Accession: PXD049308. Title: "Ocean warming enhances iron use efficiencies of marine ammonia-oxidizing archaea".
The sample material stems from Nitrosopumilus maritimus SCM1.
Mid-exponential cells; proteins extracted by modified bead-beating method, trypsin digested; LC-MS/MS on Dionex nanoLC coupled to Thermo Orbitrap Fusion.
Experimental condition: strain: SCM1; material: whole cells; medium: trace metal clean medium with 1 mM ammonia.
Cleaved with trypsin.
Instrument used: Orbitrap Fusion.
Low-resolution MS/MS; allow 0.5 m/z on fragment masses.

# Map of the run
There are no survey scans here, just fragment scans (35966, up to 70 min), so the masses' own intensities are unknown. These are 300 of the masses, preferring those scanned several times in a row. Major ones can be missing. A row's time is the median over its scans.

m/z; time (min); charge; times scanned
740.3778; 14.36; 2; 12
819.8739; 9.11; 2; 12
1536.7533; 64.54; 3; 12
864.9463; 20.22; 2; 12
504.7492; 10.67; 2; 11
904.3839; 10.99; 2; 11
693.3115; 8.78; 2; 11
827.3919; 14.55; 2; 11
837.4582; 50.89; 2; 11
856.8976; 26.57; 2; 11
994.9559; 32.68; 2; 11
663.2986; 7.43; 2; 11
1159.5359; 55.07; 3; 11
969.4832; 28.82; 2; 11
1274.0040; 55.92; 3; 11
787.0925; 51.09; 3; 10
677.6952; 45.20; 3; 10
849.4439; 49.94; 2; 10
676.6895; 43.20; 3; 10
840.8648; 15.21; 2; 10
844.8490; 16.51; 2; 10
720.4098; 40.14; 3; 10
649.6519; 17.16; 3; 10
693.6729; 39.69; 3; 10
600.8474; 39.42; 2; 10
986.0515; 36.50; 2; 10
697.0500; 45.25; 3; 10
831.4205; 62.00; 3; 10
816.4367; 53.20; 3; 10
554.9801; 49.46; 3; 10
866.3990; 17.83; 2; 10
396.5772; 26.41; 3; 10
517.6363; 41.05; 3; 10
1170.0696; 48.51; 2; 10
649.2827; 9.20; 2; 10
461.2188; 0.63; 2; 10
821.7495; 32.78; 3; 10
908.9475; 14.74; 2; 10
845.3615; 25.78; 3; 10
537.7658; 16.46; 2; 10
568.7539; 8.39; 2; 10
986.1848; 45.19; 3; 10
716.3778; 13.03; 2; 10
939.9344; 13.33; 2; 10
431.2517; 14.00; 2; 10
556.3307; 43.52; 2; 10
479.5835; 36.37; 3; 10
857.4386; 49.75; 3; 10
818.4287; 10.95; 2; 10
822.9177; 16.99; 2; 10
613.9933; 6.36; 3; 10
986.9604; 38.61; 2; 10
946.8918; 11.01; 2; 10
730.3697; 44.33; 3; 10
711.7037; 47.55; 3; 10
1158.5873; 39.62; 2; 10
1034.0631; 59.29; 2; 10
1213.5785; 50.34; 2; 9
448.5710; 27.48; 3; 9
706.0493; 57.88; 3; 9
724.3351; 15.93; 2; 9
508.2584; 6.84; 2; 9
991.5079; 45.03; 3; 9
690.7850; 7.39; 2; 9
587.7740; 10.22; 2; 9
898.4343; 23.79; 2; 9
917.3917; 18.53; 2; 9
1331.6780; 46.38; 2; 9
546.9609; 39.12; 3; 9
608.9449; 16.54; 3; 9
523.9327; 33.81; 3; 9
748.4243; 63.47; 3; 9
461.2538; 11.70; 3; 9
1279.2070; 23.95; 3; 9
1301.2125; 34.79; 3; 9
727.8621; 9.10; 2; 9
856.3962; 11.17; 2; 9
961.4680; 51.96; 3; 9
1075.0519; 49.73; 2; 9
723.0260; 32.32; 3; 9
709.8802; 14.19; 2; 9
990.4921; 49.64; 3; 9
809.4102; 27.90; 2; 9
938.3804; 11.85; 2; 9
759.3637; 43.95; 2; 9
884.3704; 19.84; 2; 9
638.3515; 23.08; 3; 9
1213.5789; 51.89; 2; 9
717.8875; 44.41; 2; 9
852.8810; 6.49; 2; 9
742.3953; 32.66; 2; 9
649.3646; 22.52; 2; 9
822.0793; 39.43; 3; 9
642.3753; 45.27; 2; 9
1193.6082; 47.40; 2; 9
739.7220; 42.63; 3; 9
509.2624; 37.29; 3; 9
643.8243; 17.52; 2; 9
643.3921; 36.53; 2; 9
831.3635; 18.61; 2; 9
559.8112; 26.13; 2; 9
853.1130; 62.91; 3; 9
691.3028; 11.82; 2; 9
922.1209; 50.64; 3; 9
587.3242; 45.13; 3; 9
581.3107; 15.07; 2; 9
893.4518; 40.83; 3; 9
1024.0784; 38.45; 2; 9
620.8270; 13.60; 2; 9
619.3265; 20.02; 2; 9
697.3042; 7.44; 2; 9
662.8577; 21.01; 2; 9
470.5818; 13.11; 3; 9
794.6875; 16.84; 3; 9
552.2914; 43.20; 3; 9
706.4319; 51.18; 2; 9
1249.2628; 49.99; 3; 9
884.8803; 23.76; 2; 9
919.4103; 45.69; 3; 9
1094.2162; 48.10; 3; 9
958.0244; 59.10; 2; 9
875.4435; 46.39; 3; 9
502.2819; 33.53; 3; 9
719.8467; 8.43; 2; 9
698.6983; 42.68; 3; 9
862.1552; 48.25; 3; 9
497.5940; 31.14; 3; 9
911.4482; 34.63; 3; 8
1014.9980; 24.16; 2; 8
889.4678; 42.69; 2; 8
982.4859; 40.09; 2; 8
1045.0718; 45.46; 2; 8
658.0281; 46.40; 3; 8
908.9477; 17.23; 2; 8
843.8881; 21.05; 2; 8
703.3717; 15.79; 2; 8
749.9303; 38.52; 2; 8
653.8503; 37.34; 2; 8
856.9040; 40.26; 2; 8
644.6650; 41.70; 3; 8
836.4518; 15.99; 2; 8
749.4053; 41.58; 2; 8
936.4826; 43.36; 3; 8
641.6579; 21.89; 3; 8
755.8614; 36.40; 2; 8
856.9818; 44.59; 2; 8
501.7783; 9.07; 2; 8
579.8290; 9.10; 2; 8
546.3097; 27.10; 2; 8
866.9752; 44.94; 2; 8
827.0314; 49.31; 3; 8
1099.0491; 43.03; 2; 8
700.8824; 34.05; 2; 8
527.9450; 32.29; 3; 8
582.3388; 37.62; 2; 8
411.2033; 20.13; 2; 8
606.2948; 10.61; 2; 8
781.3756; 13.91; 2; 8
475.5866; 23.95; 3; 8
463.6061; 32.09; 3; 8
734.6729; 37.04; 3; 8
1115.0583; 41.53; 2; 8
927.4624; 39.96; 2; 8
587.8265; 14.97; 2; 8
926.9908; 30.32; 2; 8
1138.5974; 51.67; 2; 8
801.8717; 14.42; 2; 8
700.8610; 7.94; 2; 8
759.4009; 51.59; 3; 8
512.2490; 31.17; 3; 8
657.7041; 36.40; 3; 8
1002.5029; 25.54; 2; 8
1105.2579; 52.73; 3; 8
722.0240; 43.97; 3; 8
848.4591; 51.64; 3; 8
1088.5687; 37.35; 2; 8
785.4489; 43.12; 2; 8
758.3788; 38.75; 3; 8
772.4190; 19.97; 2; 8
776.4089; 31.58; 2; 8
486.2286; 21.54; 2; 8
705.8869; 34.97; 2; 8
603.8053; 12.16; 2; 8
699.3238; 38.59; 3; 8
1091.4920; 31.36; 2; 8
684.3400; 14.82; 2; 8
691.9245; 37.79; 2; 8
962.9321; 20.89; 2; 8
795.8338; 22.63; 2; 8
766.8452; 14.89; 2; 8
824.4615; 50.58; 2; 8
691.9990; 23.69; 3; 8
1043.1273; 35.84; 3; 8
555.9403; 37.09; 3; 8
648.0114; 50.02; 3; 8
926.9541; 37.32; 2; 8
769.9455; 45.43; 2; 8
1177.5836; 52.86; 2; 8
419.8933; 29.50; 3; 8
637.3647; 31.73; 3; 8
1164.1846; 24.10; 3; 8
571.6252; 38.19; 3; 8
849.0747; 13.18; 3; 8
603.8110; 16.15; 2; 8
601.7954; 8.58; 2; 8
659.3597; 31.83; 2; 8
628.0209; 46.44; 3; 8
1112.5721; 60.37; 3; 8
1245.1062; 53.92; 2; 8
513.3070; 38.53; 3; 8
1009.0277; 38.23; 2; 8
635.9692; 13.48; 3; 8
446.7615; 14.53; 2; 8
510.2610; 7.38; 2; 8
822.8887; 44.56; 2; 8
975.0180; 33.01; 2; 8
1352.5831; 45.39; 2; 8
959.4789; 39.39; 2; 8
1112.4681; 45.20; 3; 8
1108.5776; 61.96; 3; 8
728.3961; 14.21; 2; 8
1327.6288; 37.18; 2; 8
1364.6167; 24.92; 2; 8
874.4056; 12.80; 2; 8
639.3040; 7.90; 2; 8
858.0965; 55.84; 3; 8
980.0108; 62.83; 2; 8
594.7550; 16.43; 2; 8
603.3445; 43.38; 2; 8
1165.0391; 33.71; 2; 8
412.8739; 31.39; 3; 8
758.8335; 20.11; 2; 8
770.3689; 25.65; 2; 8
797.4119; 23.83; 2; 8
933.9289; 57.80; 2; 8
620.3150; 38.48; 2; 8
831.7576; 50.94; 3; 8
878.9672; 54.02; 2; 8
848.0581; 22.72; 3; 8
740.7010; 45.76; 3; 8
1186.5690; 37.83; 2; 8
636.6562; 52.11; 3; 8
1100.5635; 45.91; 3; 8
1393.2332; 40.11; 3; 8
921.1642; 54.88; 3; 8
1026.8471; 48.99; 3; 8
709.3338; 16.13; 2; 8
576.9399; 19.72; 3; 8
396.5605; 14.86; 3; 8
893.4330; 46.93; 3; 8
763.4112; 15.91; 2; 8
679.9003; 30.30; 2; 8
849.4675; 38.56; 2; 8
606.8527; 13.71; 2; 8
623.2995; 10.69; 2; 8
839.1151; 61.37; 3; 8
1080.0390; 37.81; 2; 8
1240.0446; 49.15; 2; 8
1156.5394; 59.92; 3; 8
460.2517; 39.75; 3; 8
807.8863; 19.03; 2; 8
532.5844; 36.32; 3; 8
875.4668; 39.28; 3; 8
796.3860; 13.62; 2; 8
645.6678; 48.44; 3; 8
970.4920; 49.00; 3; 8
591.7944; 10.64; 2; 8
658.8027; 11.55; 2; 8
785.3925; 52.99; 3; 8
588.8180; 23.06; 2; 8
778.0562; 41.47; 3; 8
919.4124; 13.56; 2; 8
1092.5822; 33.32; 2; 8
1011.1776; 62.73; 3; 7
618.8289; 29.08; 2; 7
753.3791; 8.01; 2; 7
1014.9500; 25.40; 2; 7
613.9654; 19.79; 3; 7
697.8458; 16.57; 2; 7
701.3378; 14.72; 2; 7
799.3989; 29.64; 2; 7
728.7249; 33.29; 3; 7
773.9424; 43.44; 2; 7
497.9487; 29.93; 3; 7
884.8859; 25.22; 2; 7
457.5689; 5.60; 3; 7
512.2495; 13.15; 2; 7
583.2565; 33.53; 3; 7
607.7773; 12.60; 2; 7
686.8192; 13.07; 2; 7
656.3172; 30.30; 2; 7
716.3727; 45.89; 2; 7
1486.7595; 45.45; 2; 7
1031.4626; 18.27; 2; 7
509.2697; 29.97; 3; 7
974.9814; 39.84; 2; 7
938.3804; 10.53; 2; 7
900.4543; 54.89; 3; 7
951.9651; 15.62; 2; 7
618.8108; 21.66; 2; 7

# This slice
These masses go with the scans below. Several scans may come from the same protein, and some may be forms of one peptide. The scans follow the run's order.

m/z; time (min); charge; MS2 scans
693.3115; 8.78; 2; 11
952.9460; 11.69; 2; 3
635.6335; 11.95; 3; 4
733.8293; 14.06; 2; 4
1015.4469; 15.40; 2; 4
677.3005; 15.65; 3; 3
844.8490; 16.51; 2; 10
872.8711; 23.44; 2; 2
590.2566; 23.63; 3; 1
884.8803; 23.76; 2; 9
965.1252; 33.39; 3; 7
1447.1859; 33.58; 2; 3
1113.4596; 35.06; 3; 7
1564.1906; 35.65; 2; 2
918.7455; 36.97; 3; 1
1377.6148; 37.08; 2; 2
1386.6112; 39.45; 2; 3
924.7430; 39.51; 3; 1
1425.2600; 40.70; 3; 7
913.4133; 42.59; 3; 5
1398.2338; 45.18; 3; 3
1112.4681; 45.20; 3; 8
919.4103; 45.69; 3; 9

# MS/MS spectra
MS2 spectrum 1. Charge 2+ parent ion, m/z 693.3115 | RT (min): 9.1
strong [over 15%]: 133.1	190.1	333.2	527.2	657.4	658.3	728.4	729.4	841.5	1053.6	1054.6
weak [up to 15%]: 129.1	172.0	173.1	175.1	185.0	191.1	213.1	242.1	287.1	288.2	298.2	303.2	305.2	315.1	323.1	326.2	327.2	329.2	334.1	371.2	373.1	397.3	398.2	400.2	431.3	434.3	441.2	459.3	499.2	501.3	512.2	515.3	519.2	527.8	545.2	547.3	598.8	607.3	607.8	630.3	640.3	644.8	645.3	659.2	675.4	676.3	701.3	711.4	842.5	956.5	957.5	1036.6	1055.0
Assignment: DGC(+57.02)PDIAPEQQR
ID confidence: 99%
Source protein: Thrombospondin type 3 repeat (Nmar_1527, A9A4W9)
Matched peaks: 173.1: b2, 175.1: y1, 303.2: y2, 305.2: a3, 315.1: b3-H2O, 333.2: b3, 431.3: y3, 527.2: b5-H2O, 527.8: y9++, 545.2: b5, 607.3: y10++, 630.3: a6, 657.4: y5, 658.3: b6, 659.2: b6 13C, 701.3: a7, 728.4: y6, 729.4: b7, 841.5: y7, 842.5: y7 13C, 956.5: y8, 957.5: y8 13C, 1036.6: y9-NH3, 1053.6: y9, 1054.6: y9 13C

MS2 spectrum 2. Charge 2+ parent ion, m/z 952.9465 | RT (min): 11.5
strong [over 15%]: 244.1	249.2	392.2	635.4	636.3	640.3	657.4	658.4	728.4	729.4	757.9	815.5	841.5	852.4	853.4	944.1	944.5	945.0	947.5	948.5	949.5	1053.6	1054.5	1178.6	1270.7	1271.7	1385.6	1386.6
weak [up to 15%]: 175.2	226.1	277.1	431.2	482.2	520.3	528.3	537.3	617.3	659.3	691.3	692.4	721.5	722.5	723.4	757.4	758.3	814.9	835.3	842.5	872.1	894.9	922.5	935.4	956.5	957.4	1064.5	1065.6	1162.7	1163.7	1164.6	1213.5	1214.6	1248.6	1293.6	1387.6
Against scan 1, this peptide measures about 519.27 Da heavier. Recurring here: scan 1's y1, y3, y5, y6, y7, y8 and y9. Shifted by that mass: scan 1's b2 to 692.4 (b6 here), b3 to 852.4 (b7 here), b5 to 1064.5 (b9 here), b7 to 1248.6 (b11 here).
Assignment: YLDKDGC(+57.02)PDIAPEQQR
ID confidence: 99%
Source protein: Thrombospondin type 3 repeat (Nmar_1527, A9A4W9)
Matched peaks: 175.2: y1, 249.2: a2, 277.1: b2, 392.2: b3, 431.2: y3, 520.3: b4, 617.3: b5-H2O, 635.4: b5, 636.3: b5 13C, 640.3: y5-NH3, 657.4: y5, 658.4: y5 13C, 692.4: b6, 728.4: y6, 729.4: y6 13C, 757.4: y13++, 814.9: y14++, 835.3: b7-NH3, 841.5: y7, 842.5: y7 13C, 852.4: b7, 853.4: b7 13C, 944.1: p-H2O++, 956.5: y8, 1053.6: y9, 1054.5: y9 13C, 1064.5: b9, 1213.5: y10, 1214.6: y10 13C, 1248.6: b11, 1270.7: y11, 1271.7: y11 13C, 1385.6: y12

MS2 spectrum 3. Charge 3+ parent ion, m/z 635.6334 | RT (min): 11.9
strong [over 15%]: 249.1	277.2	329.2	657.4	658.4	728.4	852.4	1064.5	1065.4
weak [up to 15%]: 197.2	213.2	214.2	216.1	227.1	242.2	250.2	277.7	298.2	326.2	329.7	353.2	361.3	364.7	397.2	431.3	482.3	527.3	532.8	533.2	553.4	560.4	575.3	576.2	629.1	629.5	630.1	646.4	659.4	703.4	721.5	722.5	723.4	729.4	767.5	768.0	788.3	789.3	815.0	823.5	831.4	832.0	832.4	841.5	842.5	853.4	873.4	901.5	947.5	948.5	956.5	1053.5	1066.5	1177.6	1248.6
The same neutral mass as scan 2, at another charge and at about the same time. The peaks in common include scan 2's b11, y3, y5, y6, y7, y8, y9 and y14++.
Assignment: YLDKDGC(+57.02)PDIAPEQQR
ID confidence: 99%
Source protein: Thrombospondin type 3 repeat (Nmar_1527, A9A4W9)
Matched peaks: 216.1: y3++, 249.1: a2, 277.2: b2, 329.2: y5++, 364.7: y6++, 431.3: y3, 527.3: y9++, 532.8: b9++, 560.4: y4, 657.4: y5, 658.4: y5 13C, 728.4: y6, 729.4: y6 13C, 815.0: y14++, 823.5: y7-H2O, 841.5: y7, 842.5: y7 13C, 852.4: b7, 853.4: b7 13C, 956.5: y8, 1053.5: y9, 1064.5: b9, 1065.4: b9 13C, 1177.6: b10, 1248.6: b11

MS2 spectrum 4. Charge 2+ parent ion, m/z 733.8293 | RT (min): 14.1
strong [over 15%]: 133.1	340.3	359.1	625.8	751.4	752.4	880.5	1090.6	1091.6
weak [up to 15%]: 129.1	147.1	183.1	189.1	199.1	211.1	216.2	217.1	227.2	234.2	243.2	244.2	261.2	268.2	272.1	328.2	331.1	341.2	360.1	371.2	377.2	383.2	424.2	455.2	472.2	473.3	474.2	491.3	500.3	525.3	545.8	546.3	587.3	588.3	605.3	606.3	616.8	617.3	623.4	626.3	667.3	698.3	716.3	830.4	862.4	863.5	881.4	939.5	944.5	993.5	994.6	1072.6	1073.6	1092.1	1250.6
Assignment: DTC(+57.02)PLEPETYNK
ID confidence: 99%
Source protein: Thrombospondin type 3 repeat (Nmar_1527, A9A4W9)
Matched peaks: 129.1: y1-H2O, 147.1: y1, 189.1: a2, 199.1: b2-H2O, 217.1: b2, 243.2: y2-H2O, 244.2: y2-NH3, 261.2: y2, 359.1: b3-H2O, 377.2: b3, 424.2: y3, 474.2: b4, 525.3: y4, 545.8: y9++, 587.3: b5, 625.8: y10++, 698.3: b6-H2O, 716.3: b6, 751.4: y6, 752.4: y6 13C, 862.4: y7-H2O, 880.5: y7, 881.4: y7 13C, 993.5: y8, 994.6: y8 13C, 1072.6: y9-H2O, 1073.6: y9-NH3, 1090.6: y9, 1091.6: y9 13C, 1250.6: y10

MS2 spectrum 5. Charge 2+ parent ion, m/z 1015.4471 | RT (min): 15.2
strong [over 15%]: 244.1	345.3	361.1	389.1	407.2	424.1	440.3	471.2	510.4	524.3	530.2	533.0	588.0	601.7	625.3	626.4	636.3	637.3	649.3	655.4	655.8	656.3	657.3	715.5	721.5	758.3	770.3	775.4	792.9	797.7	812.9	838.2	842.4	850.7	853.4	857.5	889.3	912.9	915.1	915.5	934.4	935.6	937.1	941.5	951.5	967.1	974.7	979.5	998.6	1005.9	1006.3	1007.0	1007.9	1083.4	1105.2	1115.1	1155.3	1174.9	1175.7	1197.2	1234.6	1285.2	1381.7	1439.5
Assignment: ENYNKFEDTDGC(+57.02)PDVVK
ID confidence: 99%
Source protein: Thrombospondin type 3 repeat (Nmar_1527, A9A4W9)
Matched peaks: 244.1: b2, 345.3: y3, 407.2: b3, 649.3: b5, 889.3: y8, 1006.3: p-H2O++, 1234.6: y11, 1381.7: y12

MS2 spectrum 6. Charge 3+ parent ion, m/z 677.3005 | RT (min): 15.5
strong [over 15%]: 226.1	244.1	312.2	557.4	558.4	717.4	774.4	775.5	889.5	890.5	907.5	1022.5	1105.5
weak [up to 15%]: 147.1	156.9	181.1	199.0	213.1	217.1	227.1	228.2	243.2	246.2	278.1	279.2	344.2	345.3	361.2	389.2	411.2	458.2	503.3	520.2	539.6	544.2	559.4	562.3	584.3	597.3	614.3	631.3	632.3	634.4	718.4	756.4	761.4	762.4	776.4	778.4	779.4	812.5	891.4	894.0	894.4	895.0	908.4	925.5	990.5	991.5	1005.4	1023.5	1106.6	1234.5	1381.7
Same neutral mass as scan 5, at another charge and at about the same time. Recurring here: that scan's b2, y3, y8, y11 and y12.
Assignment: ENYNKFEDTDGC(+57.02)PDVVK
ID confidence: 99%
Source protein: Thrombospondin type 3 repeat (Nmar_1527, A9A4W9)
Matched peaks: 147.1: y1, 226.1: b2-H2O, 244.1: b2, 246.2: y2, 345.3: y3, 389.2: b3-H2O, 503.3: b4-H2O, 544.2: y10-H2O++, 557.4: y5, 558.4: y5 13C, 562.3: b9-H2O++, 631.3: b5-H2O, 634.4: y16+++, 717.4: y6, 718.4: y6 13C, 756.4: y7-H2O, 774.4: y7, 775.5: y7 13C, 778.4: b6-H2O, 812.5: y14++, 889.5: y8, 894.0: y15++, 907.5: b7-H2O, 925.5: b7, 990.5: y9, 991.5: y9 13C, 1022.5: b8-H2O, 1105.5: y10, 1106.6: y10 13C, 1234.5: y11, 1381.7: y12

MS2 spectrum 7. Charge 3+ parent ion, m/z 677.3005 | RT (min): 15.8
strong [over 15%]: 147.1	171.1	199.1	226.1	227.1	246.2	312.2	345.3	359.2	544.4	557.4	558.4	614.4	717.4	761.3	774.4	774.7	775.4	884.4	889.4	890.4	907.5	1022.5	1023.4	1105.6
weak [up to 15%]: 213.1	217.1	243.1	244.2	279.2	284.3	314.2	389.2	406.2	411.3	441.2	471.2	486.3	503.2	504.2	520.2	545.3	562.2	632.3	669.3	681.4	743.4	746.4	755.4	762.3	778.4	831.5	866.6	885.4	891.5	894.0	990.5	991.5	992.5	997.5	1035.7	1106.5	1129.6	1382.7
Same precursor as scan 6 and at about the same time. The peaks in common include scan 6's y3, y5, y6, y7, y8, y9, y10 and y15++.
Assignment: ENYNKFEDTDGC(+57.02)PDVVK
ID confidence: 99%
Source protein: Thrombospondin type 3 repeat (Nmar_1527, A9A4W9)
Matched peaks: 147.1: y1, 226.1: b2-H2O, 244.2: b2, 246.2: y2, 279.2: y5++, 345.3: y3, 359.2: y6++, 389.2: b3-H2O, 503.2: b4-H2O, 504.2: b4-NH3 or y13+++, 544.4: y10-H2O++, 557.4: y5, 558.4: y5 13C, 562.2: b9-H2O++, 632.3: b5-NH3, 717.4: y6, 755.4: y13++, 774.4: y7, 778.4: b6-H2O, 889.4: y8, 890.4: y8 13C, 894.0: y15++, 907.5: b7-H2O, 990.5: y9, 1022.5: b8-H2O, 1023.4: b8-H2O 13C, 1105.6: y10, 1106.5: y10 13C

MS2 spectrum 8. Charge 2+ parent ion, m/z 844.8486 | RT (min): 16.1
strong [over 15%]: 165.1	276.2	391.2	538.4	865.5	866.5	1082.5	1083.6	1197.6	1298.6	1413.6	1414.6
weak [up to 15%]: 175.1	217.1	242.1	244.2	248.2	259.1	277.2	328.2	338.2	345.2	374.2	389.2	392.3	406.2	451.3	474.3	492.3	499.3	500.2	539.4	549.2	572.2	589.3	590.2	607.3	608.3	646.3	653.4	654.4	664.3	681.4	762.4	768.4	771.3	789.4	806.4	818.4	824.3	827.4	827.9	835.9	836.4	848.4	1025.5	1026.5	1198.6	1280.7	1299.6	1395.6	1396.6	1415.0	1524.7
Assignment: FQDTDGC(+57.02)PDDSLYR
ID confidence: 99%
Source protein: Thrombospondin type 3 repeat (Nmar_1527, A9A4W9)
Matched peaks: 175.1: y1, 248.2: a2, 259.1: b2-NH3, 276.2: b2, 338.2: y2, 374.2: b3-NH3, 391.2: b3, 392.3: b3 13C, 451.3: y3, 474.3: b4-H2O, 492.3: b4, 538.4: y4, 539.4: y4 13C, 589.3: b5-H2O, 607.3: b5, 608.3: b5 13C, 646.3: b6-H2O, 653.4: y5, 654.4: y5 13C, 664.3: b6, 762.4: y13-H2O++, 768.4: y6, 771.3: y13++, 806.4: b7-H2O, 824.3: b7, 848.4: y7-NH3, 865.5: y7, 866.5: y7 13C, 1025.5: y8, 1026.5: y8 13C, 1082.5: y9, 1083.6: y9 13C, 1197.6: y10, 1198.6: y10 13C, 1280.7: y11-H2O, 1298.6: y11, 1299.6: y11 13C, 1395.6: y12-H2O, 1413.6: y12, 1414.6: y12 13C, 1524.7: y13-NH3

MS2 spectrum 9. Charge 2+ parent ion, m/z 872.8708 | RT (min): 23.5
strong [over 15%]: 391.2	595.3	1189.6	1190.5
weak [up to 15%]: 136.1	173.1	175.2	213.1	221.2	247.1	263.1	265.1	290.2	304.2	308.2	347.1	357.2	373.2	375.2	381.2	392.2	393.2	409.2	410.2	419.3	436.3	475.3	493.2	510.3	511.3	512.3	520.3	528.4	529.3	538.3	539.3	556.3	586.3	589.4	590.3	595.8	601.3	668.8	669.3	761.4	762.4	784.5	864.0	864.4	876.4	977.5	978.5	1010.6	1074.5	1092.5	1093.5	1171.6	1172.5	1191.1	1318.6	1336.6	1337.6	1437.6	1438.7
Assignment: SGYTFPDTDGDGIEDR
ID confidence: 99%
Source protein: Thrombospondin type 3 repeat (Nmar_1527, A9A4W9)
Matched peaks: 136.1: immonium Y, 175.2: y1, 308.2: b3, 391.2: b4-H2O, 392.2: b4-H2O 13C, 409.2: b4, 419.3: y3, 528.4: a5, 538.3: b5-H2O, 539.3: b5-H2O 13C, 556.3: b5, 586.3: y11-H2O++, 589.4: y5, 590.3: y5 13C, 595.3: y11++, 668.8: y12++, 761.4: y7, 762.4: y7 13C, 864.0: p-H2O++, 876.4: y8, 977.5: y9, 978.5: y9 13C, 1074.5: y10-H2O, 1092.5: y10, 1093.5: y10 13C, 1171.6: y11-H2O, 1189.6: y11, 1190.5: y11 13C, 1318.6: y12-H2O, 1336.6: y12, 1337.6: y12 13C

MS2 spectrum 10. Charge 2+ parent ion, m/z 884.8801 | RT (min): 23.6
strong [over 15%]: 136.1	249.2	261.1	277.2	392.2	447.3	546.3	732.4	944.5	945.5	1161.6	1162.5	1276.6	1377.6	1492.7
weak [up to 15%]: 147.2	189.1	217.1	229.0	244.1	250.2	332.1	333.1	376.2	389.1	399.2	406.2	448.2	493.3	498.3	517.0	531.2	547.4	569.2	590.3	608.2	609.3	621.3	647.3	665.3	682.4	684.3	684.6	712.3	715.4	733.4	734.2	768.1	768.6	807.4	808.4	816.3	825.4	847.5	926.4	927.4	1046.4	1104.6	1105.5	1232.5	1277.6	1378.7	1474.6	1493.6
Assignment: YLDTDGC(+57.02)PDWVADNK
ID confidence: 99%
Source protein: Thrombospondin type 3 repeat (Nmar_1527, A9A4W9)
Matched peaks: 147.2: y1, 244.1: y2-NH3, 249.2: a2, 261.1: y2, 277.2: b2, 376.2: y3, 392.2: b3, 447.3: y4, 448.2: y4 13C, 493.3: b4, 546.3: y5, 547.4: y5 13C, 590.3: b5-H2O, 608.2: b5, 647.3: b6-H2O, 665.3: b6, 715.4: y6-NH3, 732.4: y6, 733.4: y6 13C, 807.4: b7-H2O, 825.4: b7, 847.5: y7, 926.4: y8-H2O, 927.4: y8-NH3, 944.5: y8, 945.5: y8 13C, 1104.6: y9, 1105.5: y9 13C, 1161.6: y10, 1162.5: y10 13C, 1276.6: y11, 1277.6: y11 13C, 1377.6: y12, 1378.7: y12 13C, 1474.6: y13-H2O, 1492.7: y13, 1493.6: y13 13C

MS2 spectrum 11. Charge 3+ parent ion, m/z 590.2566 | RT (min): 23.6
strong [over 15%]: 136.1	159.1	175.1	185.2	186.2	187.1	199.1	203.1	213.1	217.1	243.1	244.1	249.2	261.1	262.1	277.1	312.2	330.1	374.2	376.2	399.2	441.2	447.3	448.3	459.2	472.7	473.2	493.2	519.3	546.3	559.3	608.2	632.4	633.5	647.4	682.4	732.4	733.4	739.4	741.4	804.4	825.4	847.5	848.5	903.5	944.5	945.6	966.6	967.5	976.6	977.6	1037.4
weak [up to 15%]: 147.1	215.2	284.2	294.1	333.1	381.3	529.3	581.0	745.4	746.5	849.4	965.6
Same neutral mass as scan 10, in a different charge state and at about the same time. Shared peaks include that scan's y1, y2, y3, y4, y5, y6, y7 and y8.
Assignment: YLDTDGC(+57.02)PDWVADNK
ID confidence: 99%
Source protein: Thrombospondin type 3 repeat (Nmar_1527, A9A4W9)
Matched peaks: 136.1: immonium Y, 147.1: y1, 159.1: immonium W, 243.1: y2-H2O, 249.2: a2, 261.1: y2, 277.1: b2, 374.2: b3-H2O, 376.2: y3, 447.3: y4, 448.3: y4 13C, 472.7: y8++, 493.2: b4, 519.3: b9++, 529.3: y5-NH3, 546.3: y5, 608.2: b5, 732.4: y6, 733.4: y6 13C, 825.4: b7, 847.5: y7, 944.5: y8, 945.6: y8 13C, 1037.4: b9

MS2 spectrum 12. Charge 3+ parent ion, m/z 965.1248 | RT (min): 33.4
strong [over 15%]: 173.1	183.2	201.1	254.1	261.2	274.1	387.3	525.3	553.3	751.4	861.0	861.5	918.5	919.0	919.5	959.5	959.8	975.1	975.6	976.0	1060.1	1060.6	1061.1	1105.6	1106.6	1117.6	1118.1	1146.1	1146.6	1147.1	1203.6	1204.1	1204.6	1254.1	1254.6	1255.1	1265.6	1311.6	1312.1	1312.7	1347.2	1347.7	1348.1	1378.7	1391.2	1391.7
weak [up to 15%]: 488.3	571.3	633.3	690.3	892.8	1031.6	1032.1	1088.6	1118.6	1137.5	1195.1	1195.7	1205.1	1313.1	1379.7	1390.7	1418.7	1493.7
Assignment: LSADTDGDGIIDNLDLC(+57.02)PTRPETYNK
ID confidence: 99%
Source protein: Thrombospondin type 3 repeat (Nmar_1527, A9A4W9)
Matched peaks: 173.1: a2, 183.2: b2-H2O, 201.1: b2, 254.1: b3-H2O, 261.2: y2, 387.3: b4, 488.3: b5, 525.3: y4, 553.3: y9++, 633.3: y10++, 751.4: y6, 861.0: y14++, 918.5: y15++, 959.5: p-H2O+++, 975.1: y16++, 1031.6: y17++, 1060.1: y18++, 1088.6: y9-NH3, 1105.6: y9, 1106.6: y9 13C, 1117.6: y19++, 1146.1: y20++, 1203.6: y21++, 1254.1: y22++, 1265.6: y10, 1311.6: y23++, 1347.2: y24++, 1378.7: y11, 1379.7: y11 13C, 1390.7: y25++, 1493.7: y12

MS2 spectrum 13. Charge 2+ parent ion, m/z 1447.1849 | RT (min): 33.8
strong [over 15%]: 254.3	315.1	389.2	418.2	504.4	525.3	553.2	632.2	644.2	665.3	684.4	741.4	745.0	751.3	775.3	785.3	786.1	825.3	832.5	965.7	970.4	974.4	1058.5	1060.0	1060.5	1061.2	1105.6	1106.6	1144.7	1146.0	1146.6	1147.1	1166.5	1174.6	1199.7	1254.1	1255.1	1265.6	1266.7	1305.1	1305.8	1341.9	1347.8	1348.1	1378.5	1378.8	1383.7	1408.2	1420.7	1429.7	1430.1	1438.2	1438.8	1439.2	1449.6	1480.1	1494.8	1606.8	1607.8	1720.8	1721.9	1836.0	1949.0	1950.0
Same neutral mass as scan 12, in a different charge state and at about the same time. Recurring here: that scan's y4, y6, y9, y10, y11, y18++, y20++ and y22++.
Assignment: LSADTDGDGIIDNLDLC(+57.02)PTRPETYNK
ID confidence: 99%
Source protein: Thrombospondin type 3 repeat (Nmar_1527, A9A4W9)
Matched peaks: 254.3: b3-H2O, 525.3: y4, 632.2: a7, 751.3: y6, 775.3: b8, 832.5: b9, 1058.5: b11, 1060.5: y18++, 1105.6: y9, 1106.6: y9 13C, 1146.0: y20++, 1254.1: y22++, 1265.6: y10, 1266.7: y10 13C, 1378.8: y11, 1383.7: b14-NH3, 1438.2: p-H2O++, 1606.8: y13, 1607.8: y13 13C, 1720.8: y14, 1721.9: y14 13C, 1836.0: y15, 1949.0: y16, 1950.0: y16 13C

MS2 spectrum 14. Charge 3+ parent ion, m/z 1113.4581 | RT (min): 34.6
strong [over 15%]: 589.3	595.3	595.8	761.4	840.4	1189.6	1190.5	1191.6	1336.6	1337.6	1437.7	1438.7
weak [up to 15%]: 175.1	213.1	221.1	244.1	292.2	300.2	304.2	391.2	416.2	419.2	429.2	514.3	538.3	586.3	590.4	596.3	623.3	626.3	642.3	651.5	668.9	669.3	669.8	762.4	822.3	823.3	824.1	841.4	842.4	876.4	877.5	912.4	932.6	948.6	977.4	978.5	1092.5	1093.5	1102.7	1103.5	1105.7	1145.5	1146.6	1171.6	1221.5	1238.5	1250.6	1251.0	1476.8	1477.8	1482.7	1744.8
Relative to scan 9, the neutral mass is about 1593.63 Da heavier. The peaks in common include that scan's y5, y7, y8, y9, y10, y11, y12 and y12++.
Assignment: YQDTDGC(+57.02)PDSVDGALSGYTFPDTDGDGIEDR
ID confidence: 99%
Source protein: Thrombospondin type 3 repeat (Nmar_1527, A9A4W9)
Matched peaks: 175.1: y1, 292.2: b2, 419.2: y3, 514.3: y4-H2O, 589.3: y5, 590.4: y5 13C, 595.3: a5 or y11++, 623.3: b5, 668.9: y12++, 761.4: y7, 762.4: y7 13C, 822.3: b7-H2O, 823.3: b7-NH3, 840.4: b7, 876.4: y8, 977.4: y9, 978.5: y9 13C, 1092.5: y10, 1093.5: y10 13C, 1171.6: y11-H2O, 1189.6: y11, 1190.5: y11 13C, 1221.5: b11-NH3, 1238.5: b11, 1336.6: y12, 1337.6: y12 13C, 1437.7: y13, 1438.7: y13 13C, 1744.8: y16

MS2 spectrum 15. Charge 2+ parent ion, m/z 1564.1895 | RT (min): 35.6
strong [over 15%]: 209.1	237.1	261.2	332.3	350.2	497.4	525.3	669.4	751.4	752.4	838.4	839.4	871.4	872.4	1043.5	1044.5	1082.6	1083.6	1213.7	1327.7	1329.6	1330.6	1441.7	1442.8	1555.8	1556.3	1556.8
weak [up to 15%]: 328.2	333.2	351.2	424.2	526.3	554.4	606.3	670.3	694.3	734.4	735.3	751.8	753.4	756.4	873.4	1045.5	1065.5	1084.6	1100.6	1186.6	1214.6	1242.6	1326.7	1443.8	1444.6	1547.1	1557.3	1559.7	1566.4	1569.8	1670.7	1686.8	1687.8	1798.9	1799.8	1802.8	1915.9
Assignment: HVIFGDSDGDGILDQNDSC(+57.02)PFSPETYNK
ID confidence: 99%
Source protein: Thrombospondin type 3 repeat (Nmar_1527, A9A4W9)
Matched peaks: 209.1: a2, 237.1: b2, 261.2: y2, 332.3: b3-H2O, 350.2: b3, 351.2: b3 13C, 424.2: y3, 497.4: b4, 525.3: y4, 554.4: b5, 669.4: b6, 670.3: b6 13C, 734.4: y6-NH3, 751.4: y6, 756.4: b7, 838.4: y7, 839.4: y7 13C, 871.4: b8, 872.4: b8 13C, 1043.5: b10, 1044.5: b10 13C, 1065.5: y9-NH3, 1082.6: y9, 1083.6: y9 13C, 1186.6: y21++, 1213.7: b12, 1214.6: b12 13C, 1242.6: y10, 1326.7: b13, 1329.6: y11, 1441.7: b14, 1444.6: y12, 1569.8: b15, 1686.8: y14, 1798.9: b17, 1799.8: b17 13C

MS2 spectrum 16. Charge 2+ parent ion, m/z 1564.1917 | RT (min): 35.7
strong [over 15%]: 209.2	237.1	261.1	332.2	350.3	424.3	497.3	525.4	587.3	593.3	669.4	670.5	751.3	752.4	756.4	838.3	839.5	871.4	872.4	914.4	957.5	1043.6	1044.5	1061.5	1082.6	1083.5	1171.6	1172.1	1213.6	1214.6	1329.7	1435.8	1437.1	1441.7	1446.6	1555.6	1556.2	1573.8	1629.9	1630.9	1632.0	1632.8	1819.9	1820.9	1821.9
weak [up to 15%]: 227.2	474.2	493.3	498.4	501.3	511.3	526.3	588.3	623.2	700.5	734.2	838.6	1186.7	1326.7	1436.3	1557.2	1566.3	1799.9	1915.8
The same precursor as scan 15 and at about the same time. The peaks in common include scan 15's y2, y3, y4, y6, y7, y9, y11 and y21++.
Assignment: HVIFGDSDGDGILDQNDSC(+57.02)PFSPETYNK
ID confidence: 99%
Source protein: Thrombospondin type 3 repeat (Nmar_1527, A9A4W9)
Matched peaks: 209.2: a2, 237.1: b2, 261.1: y2, 332.2: b3-H2O, 350.3: b3, 424.3: y3, 497.3: b4, 525.4: y4, 669.4: b6, 734.2: y6-NH3, 751.3: y6, 752.4: y6 13C, 756.4: b7, 838.3: y7, 871.4: b8, 872.4: b8 13C, 1082.6: y9, 1083.5: y9 13C, 1186.7: y21++, 1213.6: b12, 1326.7: b13, 1329.7: y11, 1441.7: b14

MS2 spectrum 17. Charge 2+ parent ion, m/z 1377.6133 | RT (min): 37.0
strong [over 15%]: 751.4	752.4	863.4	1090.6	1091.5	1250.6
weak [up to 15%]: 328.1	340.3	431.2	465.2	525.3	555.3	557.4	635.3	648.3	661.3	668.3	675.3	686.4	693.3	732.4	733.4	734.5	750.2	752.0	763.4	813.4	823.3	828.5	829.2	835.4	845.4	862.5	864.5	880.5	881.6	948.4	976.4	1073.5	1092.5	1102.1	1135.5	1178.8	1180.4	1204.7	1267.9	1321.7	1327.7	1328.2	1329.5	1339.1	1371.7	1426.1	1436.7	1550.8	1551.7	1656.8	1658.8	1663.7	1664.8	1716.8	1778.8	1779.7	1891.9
Assignment: LDSDM(+15.99)DGILDINDAC(+57.02)PLEPETYNK
ID confidence: 99%
Source protein: Thrombospondin type 3 repeat (Nmar_1527, A9A4W9)
Matched peaks: 431.2: b4, 525.3: y4, 675.3: b6-H2O, 693.3: b6, 732.4: b7-H2O, 733.4: y6-H2O, 750.2: b7, 751.4: y6, 835.4: a8, 845.4: b8-H2O, 862.5: y7-H2O, 863.4: b8, 864.5: b8 13C, 880.5: y7, 881.6: y7 13C, 948.4: a9, 976.4: b9, 1073.5: b10-H2O, 1090.6: y9, 1091.5: b10, 1092.5: b10 13C, 1204.7: b11, 1250.6: y10, 1321.7: y11, 1436.7: y12, 1550.8: y13, 1551.7: y13 13C, 1663.7: y14, 1664.8: b15, 1778.8: y15, 1779.7: y15 13C, 1891.9: y16

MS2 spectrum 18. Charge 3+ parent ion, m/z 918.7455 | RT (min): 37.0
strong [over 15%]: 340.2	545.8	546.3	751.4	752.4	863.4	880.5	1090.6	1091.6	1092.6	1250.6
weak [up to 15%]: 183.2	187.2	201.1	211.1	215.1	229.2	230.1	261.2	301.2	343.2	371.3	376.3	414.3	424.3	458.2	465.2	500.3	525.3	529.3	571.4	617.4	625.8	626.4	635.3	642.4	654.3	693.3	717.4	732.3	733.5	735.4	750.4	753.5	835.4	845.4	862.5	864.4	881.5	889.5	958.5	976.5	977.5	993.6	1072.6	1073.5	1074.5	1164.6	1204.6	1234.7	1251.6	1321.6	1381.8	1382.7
Same neutral mass as scan 17, in a different charge state and at about the same time. Recurring here: scan 17's b9, b11, y4, y6, y7, y9, y10 and y11.
Assignment: LDSDM(+15.99)DGILDINDAC(+57.02)PLEPETYNK
ID confidence: 99%
Source protein: Thrombospondin type 3 repeat (Nmar_1527, A9A4W9)
Matched peaks: 201.1: a2, 211.1: b2-H2O, 229.2: b2, 261.2: y2, 376.3: y6++, 424.3: y3, 525.3: y4, 545.8: y9++, 625.8: y10++, 654.3: y5, 693.3: b6, 717.4: b13++, 732.3: b7-H2O, 750.4: b7, 751.4: y6, 752.4: y6 13C, 835.4: a8, 845.4: b8-H2O, 862.5: y7-H2O, 863.4: b8, 864.4: b8 13C, 880.5: y7, 958.5: b9-H2O, 976.5: b9, 977.5: b9 13C, 993.6: y8, 1072.6: y9-H2O, 1073.5: b10-H2O, 1074.5: b10-H2O 13C, 1090.6: y9, 1204.6: b11, 1250.6: y10, 1251.6: y10 13C, 1321.6: y11

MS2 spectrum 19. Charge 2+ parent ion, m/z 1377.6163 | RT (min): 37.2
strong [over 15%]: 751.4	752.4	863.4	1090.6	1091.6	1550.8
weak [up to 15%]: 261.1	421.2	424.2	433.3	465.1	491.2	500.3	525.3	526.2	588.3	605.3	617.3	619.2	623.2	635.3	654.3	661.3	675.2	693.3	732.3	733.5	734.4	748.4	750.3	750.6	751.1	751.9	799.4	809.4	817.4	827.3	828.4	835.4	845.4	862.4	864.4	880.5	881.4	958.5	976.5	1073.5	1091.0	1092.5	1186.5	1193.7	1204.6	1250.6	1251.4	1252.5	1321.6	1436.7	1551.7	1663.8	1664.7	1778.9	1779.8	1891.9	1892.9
The same neutral mass as scan 18, at another charge and at about the same time. The peaks in common include scan 18's y3, y4, y5, y6, y7, y9, y10 and y11.
Assignment: LDSDM(+15.99)DGILDINDAC(+57.02)PLEPETYNK
ID confidence: 99%
Source protein: Thrombospondin type 3 repeat (Nmar_1527, A9A4W9)
Matched peaks: 261.1: y2, 424.2: y3, 525.3: y4, 526.2: y4 13C, 654.3: y5, 675.2: b6-H2O, 693.3: b6, 732.3: b7-H2O, 734.4: y6-NH3, 750.3: b7, 751.4: y6, 835.4: a8, 845.4: b8-H2O, 862.4: y7-H2O, 863.4: b8, 864.4: b8 13C, 880.5: y7, 881.4: y7 13C, 958.5: b9-H2O, 976.5: b9, 1090.6: y9, 1186.5: b11-H2O, 1204.6: b11, 1250.6: y10, 1251.4: y10 13C, 1321.6: y11, 1436.7: y12, 1550.8: y13, 1551.7: y13 13C, 1663.8: y14, 1664.7: b15, 1778.9: y15, 1779.8: y15 13C, 1891.9: y16, 1892.9: y16 13C

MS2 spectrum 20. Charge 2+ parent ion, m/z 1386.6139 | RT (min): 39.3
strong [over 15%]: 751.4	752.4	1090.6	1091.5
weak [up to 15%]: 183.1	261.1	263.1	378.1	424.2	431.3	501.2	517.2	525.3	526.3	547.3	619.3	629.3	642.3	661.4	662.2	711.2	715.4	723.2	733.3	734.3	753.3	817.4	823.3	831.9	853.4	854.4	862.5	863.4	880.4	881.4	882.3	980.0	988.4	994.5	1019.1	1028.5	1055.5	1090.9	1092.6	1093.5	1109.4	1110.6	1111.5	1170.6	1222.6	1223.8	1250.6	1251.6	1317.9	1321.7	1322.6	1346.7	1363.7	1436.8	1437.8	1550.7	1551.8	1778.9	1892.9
Assignment: FDADM(+15.99)DGILDINDAC(+57.02)PLEPETYNK
ID confidence: 99%
Source protein: Thrombospondin type 3 repeat (Nmar_1527, A9A4W9)
Matched peaks: 261.1: y2, 263.1: b2, 424.2: y3, 431.3: b4-H2O, 525.3: y4, 526.3: y4 13C, 711.2: b6, 734.3: y6-NH3, 751.4: y6, 752.4: y6 13C, 853.4: a8, 862.5: y7-H2O, 880.4: y7, 881.4: b8, 882.3: b8 13C, 994.5: b9, 1090.6: y9, 1091.5: b10-H2O, 1092.6: b10-H2O 13C, 1109.4: b10, 1110.6: b10 13C, 1222.6: b11, 1223.8: b11 13C, 1250.6: y10, 1251.6: y10 13C, 1321.7: y11, 1322.6: y11 13C, 1436.8: y12, 1437.8: y12 13C, 1550.7: y13, 1551.8: y13 13C, 1778.9: y15, 1892.9: b17

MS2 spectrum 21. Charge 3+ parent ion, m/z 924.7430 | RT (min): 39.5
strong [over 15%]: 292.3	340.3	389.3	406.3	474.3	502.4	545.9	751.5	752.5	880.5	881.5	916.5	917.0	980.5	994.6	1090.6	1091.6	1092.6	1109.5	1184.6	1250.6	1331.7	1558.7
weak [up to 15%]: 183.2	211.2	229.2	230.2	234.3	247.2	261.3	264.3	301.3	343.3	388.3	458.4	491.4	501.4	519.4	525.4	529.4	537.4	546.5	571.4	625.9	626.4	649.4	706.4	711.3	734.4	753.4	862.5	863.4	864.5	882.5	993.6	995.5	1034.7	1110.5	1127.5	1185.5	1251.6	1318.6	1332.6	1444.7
Same neutral mass as scan 20, at another charge and at about the same time. Recurring here: that scan's b9, b10, y2, y4, y6, y7, y9 and y10.
Assignment: FDADM(+15.99)DGILDINDAC(+57.02)PLEPETYNK
ID confidence: 90%
Source protein: Thrombospondin type 3 repeat (Nmar_1527, A9A4W9)
Matched peaks: 261.3: y2, 406.3: y3-H2O, 525.4: y4, 545.9: y9++, 625.9: y10++, 711.3: b6, 734.4: y6-NH3, 751.5: y6, 752.5: y6 13C, 862.5: y7-H2O, 863.4: b8-H2O or y7-NH3, 880.5: y7, 881.5: b8, 882.5: b8 13C, 993.6: y8, 994.6: b9, 995.5: b9 13C, 1090.6: y9, 1091.6: y9 13C, 1109.5: b10, 1110.5: b10 13C, 1250.6: y10, 1251.6: y10 13C, 1318.6: b12-H2O

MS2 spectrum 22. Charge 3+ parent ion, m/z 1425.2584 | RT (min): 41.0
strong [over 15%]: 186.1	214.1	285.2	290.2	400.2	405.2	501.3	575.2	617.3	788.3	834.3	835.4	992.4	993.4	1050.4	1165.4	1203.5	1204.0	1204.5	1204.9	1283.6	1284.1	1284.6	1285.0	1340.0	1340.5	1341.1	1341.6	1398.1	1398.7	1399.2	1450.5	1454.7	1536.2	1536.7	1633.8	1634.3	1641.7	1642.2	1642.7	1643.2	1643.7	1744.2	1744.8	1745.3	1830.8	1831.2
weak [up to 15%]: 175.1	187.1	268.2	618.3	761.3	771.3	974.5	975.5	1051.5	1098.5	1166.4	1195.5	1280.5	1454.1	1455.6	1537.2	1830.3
Assignment: NVADTDGDGFPDYLDLC(+57.02)PNRPETFNGIDDTDGC(+57.02)PDDDR
ID confidence: 99%
Source protein: Thrombospondin type 3 repeat (Nmar_1527, A9A4W9)
Matched peaks: 175.1: y1, 186.1: a2, 214.1: b2, 268.2: b3-NH3, 285.2: b3, 290.2: y2, 400.2: b4, 405.2: y3, 501.3: b5, 617.3: y5, 618.3: y5 13C, 771.3: b8-NH3, 788.3: b8, 834.3: y7, 835.4: y7 13C, 974.5: b10-H2O, 992.4: b10, 993.4: b10 13C, 1050.4: y9, 1051.5: y9 13C, 1165.4: y10, 1166.4: y10 13C, 1203.5: y21++, 1204.5: b12, 1280.5: y11, 1283.6: y22++, 1340.5: y23++, 1450.5: y13, 1454.1: y25++, 1641.7: y28++, 1744.2: y30++

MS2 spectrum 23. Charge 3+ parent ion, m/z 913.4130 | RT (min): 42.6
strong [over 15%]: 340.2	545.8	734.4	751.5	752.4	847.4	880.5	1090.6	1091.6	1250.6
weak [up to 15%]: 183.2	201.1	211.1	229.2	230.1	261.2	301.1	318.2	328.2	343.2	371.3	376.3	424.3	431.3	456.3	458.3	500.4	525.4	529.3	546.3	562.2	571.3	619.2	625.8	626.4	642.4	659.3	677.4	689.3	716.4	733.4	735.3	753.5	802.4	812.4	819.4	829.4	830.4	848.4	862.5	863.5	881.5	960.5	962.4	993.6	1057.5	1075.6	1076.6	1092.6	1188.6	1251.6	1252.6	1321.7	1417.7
Compared with scan 17, this peptide measures about 15.99 Da lighter. Recurring here: scan 17's b4, y4, y6, y7, y9, y10 and y11. Moved by the same mass: scan 17's b6 to 677.4, b8 to 847.4, b9 to 960.5, b10 to 1075.6, b11 to 1188.6.
Assignment: LDSDMDGILDINDAC(+57.02)PLEPETYNK
ID confidence: 99%
Source protein: Thrombospondin type 3 repeat (Nmar_1527, A9A4W9)
Matched peaks: 201.1: a2, 211.1: b2-H2O, 229.2: b2, 261.2: y2, 376.3: y6++, 424.3: y3, 431.3: b4, 525.4: y4, 545.8: y9++, 562.2: b5, 625.8: y10++, 659.3: b6-H2O, 677.4: b6, 716.4: b7-H2O, 733.4: y6-H2O, 734.4: b7 or y6-NH3, 751.5: y6, 752.4: y6 13C, 819.4: a8, 829.4: b8-H2O, 830.4: b8-H2O 13C, 847.4: b8, 848.4: b8 13C, 862.5: y7-H2O, 880.5: y7, 881.5: y7 13C, 960.5: b9, 993.6: y8, 1057.5: b10-H2O, 1075.6: b10, 1076.6: b10 13C, 1090.6: y9, 1091.6: y9 13C, 1188.6: b11, 1250.6: y10, 1251.6: y10 13C, 1321.7: y11, 1417.7: b13

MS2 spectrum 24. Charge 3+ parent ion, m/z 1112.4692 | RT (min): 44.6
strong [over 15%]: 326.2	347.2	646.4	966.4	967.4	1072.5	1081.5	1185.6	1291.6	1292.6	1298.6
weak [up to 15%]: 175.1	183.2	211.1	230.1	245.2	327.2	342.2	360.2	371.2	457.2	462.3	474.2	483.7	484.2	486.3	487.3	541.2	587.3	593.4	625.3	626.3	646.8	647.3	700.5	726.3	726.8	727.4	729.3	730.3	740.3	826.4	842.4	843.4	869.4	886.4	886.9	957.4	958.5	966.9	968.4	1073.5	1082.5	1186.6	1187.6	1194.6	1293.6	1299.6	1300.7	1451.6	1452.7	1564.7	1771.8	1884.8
Assignment: FVHDDDLDDIINDEDLC(+57.02)PLDPEDYDGDR
ID confidence: 99%
Source protein: Thrombospondin type 3 repeat (Nmar_1527, A9A4W9)
Matched peaks: 175.1: y1, 347.2: y3, 462.3: y4, 483.7: y8++, 541.2: y9++, 593.4: b10++, 625.3: y5, 626.3: y5 13C, 646.4: y11++, 726.3: y12++, 729.3: b6, 740.3: y6, 842.4: b7, 843.4: b7 13C, 869.4: y7, 886.4: b15++, 957.4: b8, 958.5: b8 13C, 966.4: y8, 1072.5: b9, 1073.5: b9 13C, 1081.5: y9, 1082.5: y9 13C, 1185.6: b10 or b20++, 1194.6: y10, 1291.6: y11, 1292.6: y11 13C, 1298.6: b11 or b22++, 1451.6: y12, 1452.7: y12 13C, 1564.7: y13, 1771.8: b15, 1884.8: b16

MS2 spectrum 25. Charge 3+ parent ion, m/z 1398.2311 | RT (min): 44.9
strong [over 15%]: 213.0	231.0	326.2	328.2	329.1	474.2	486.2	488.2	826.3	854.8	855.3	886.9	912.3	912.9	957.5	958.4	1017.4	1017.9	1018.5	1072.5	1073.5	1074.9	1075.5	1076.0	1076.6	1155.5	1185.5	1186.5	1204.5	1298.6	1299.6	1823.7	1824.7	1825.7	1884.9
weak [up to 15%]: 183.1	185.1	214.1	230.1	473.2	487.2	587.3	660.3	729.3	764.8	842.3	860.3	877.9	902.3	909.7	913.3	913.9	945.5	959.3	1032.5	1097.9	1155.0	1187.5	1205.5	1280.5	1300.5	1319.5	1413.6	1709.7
Relative to scan 24, the neutral mass is about 857.29 Da heavier. Shared peaks include scan 24's b6, b7, b8, b9, b15++ and b16. Shifted by that mass, divided by the ion's charge: scan 24's y1 to 1032.5 (y9 here), y3 to 1204.5 (y11 here), y4 to 1319.5 (y12 here), y8 to 1823.7 (y16 here), y8++ to 912.3 (y16++ here).
Assignment: FVHDDDLDDIINDEDLC(+57.02)PLDPEDYDGDRDTDGC(+57.02)PDP
ID confidence: 99%
Source protein: Thrombospondin type 3 repeat (Nmar_1527, A9A4W9)
Matched peaks: 231.0: y2, 328.2: y3, 488.2: y4, 660.3: y6, 729.3: b6, 764.8: b13++, 842.3: b7, 886.9: b15++, 912.3: y16++, 957.5: b8, 1017.4: y18-H2O++, 1032.5: y9, 1072.5: b9, 1073.5: b9 13C, 1074.9: y19++, 1155.0: y20++, 1185.5: b10 or b20++, 1204.5: y11, 1205.5: y11 13C, 1280.5: b11-H2O, 1298.6: b11 or b22++, 1319.5: y12, 1823.7: y16, 1884.9: b16

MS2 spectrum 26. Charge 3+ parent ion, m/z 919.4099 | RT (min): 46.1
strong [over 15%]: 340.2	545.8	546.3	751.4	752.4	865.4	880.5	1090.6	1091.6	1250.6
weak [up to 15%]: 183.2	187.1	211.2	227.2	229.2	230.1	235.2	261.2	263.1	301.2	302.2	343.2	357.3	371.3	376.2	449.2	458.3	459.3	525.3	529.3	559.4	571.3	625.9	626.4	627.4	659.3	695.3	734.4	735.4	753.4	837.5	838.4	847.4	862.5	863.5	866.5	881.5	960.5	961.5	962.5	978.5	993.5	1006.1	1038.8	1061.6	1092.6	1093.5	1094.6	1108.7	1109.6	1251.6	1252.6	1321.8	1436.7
Relative to scan 21, this peptide measures about 16.00 Da lighter. Shared peaks include that scan's y4, y6, y7, y8, y9, y9++, y10 and y10++. Moved by the same mass: that scan's b6 to 695.3, b8 to 865.4, b9 to 978.5, b10 to 1093.5.
Assignment: FDADMDGILDINDAC(+57.02)PLEPETYNK
ID confidence: 99%
Source protein: Thrombospondin type 3 repeat (Nmar_1527, A9A4W9)
Matched peaks: 235.2: a2, 261.2: y2, 263.1: b2, 376.2: y6++, 449.2: b4, 525.3: y4, 545.8: y9++, 625.9: y10++, 695.3: b6, 734.4: y6-NH3 or b7-H2O, 751.4: y6, 837.5: a8, 847.4: b8-H2O, 862.5: y7-H2O, 865.4: b8, 866.5: b8 13C, 880.5: y7, 881.5: y7 13C, 960.5: b9-H2O, 961.5: b9-NH3, 962.5: b9-NH3 13C, 978.5: b9, 993.5: y8, 1090.6: y9, 1091.6: y9 13C, 1093.5: b10, 1094.6: b10 13C, 1250.6: y10, 1251.6: y10 13C, 1321.8: y11, 1436.7: y12

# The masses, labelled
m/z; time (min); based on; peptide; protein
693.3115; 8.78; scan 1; DGC(+57.02)PDIAPEQQR; Thrombospondin type 3 repeat (A9A4W9)
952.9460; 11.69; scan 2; YLDKDGC(+57.02)PDIAPEQQR; Thrombospondin type 3 repeat (A9A4W9)
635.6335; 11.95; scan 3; YLDKDGC(+57.02)PDIAPEQQR; Thrombospondin type 3 repeat (A9A4W9)
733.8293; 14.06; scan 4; DTC(+57.02)PLEPETYNK; Thrombospondin type 3 repeat (A9A4W9)
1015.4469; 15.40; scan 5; ENYNKFEDTDGC(+57.02)PDVVK; Thrombospondin type 3 repeat (A9A4W9)
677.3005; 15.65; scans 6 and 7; ENYNKFEDTDGC(+57.02)PDVVK; Thrombospondin type 3 repeat (A9A4W9)
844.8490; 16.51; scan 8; FQDTDGC(+57.02)PDDSLYR; Thrombospondin type 3 repeat (A9A4W9)
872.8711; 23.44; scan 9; SGYTFPDTDGDGIEDR; Thrombospondin type 3 repeat (A9A4W9)
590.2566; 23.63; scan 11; YLDTDGC(+57.02)PDWVADNK; Thrombospondin type 3 repeat (A9A4W9)
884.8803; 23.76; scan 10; YLDTDGC(+57.02)PDWVADNK; Thrombospondin type 3 repeat (A9A4W9)
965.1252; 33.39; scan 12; LSADTDGDGIIDNLDLC(+57.02)PTRPETYNK; Thrombospondin type 3 repeat (A9A4W9)
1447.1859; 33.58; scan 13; LSADTDGDGIIDNLDLC(+57.02)PTRPETYNK; Thrombospondin type 3 repeat (A9A4W9)
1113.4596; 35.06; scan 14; YQDTDGC(+57.02)PDSVDGALSGYTFPDTDGDGIEDR; Thrombospondin type 3 repeat (A9A4W9)
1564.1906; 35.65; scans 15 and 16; HVIFGDSDGDGILDQNDSC(+57.02)PFSPETYNK; Thrombospondin type 3 repeat (A9A4W9)
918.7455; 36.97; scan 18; LDSDM(+15.99)DGILDINDAC(+57.02)PLEPETYNK; Thrombospondin type 3 repeat (A9A4W9)
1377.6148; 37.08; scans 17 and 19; LDSDM(+15.99)DGILDINDAC(+57.02)PLEPETYNK; Thrombospondin type 3 repeat (A9A4W9)
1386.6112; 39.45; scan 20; FDADM(+15.99)DGILDINDAC(+57.02)PLEPETYNK; Thrombospondin type 3 repeat (A9A4W9)
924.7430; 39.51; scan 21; FDADM(+15.99)DGILDINDAC(+57.02)PLEPETYNK; Thrombospondin type 3 repeat (A9A4W9)
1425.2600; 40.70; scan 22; NVADTDGDGFPDYLDLC(+57.02)PNRPETFNGIDDTDGC(+57.02)PDDDR; Thrombospondin type 3 repeat (A9A4W9)
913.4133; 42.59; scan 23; LDSDMDGILDINDAC(+57.02)PLEPETYNK; Thrombospondin type 3 repeat (A9A4W9)
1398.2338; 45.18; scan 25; FVHDDDLDDIINDEDLC(+57.02)PLDPEDYDGDRDTDGC(+57.02)PDP; Thrombospondin type 3 repeat (A9A4W9)
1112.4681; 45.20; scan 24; FVHDDDLDDIINDEDLC(+57.02)PLDPEDYDGDR; Thrombospondin type 3 repeat (A9A4W9)
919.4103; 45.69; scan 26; FDADMDGILDINDAC(+57.02)PLEPETYNK; Thrombospondin type 3 repeat (A9A4W9)

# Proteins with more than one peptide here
- Scans 1, 2, 3, 4, 5, 6, 7, 8, 9, 10, 11, 12, 13, 14, 15, 16, 17, 18, 19, 20, 21, 22, 23, 24, 25 and 26: 15 peptides of Thrombospondin type 3 repeat (Nmar_1527, A9A4W9). These scans cover residues 109-146, 161-203, 254-377, 559-582 and 671-722 of its 722 residues.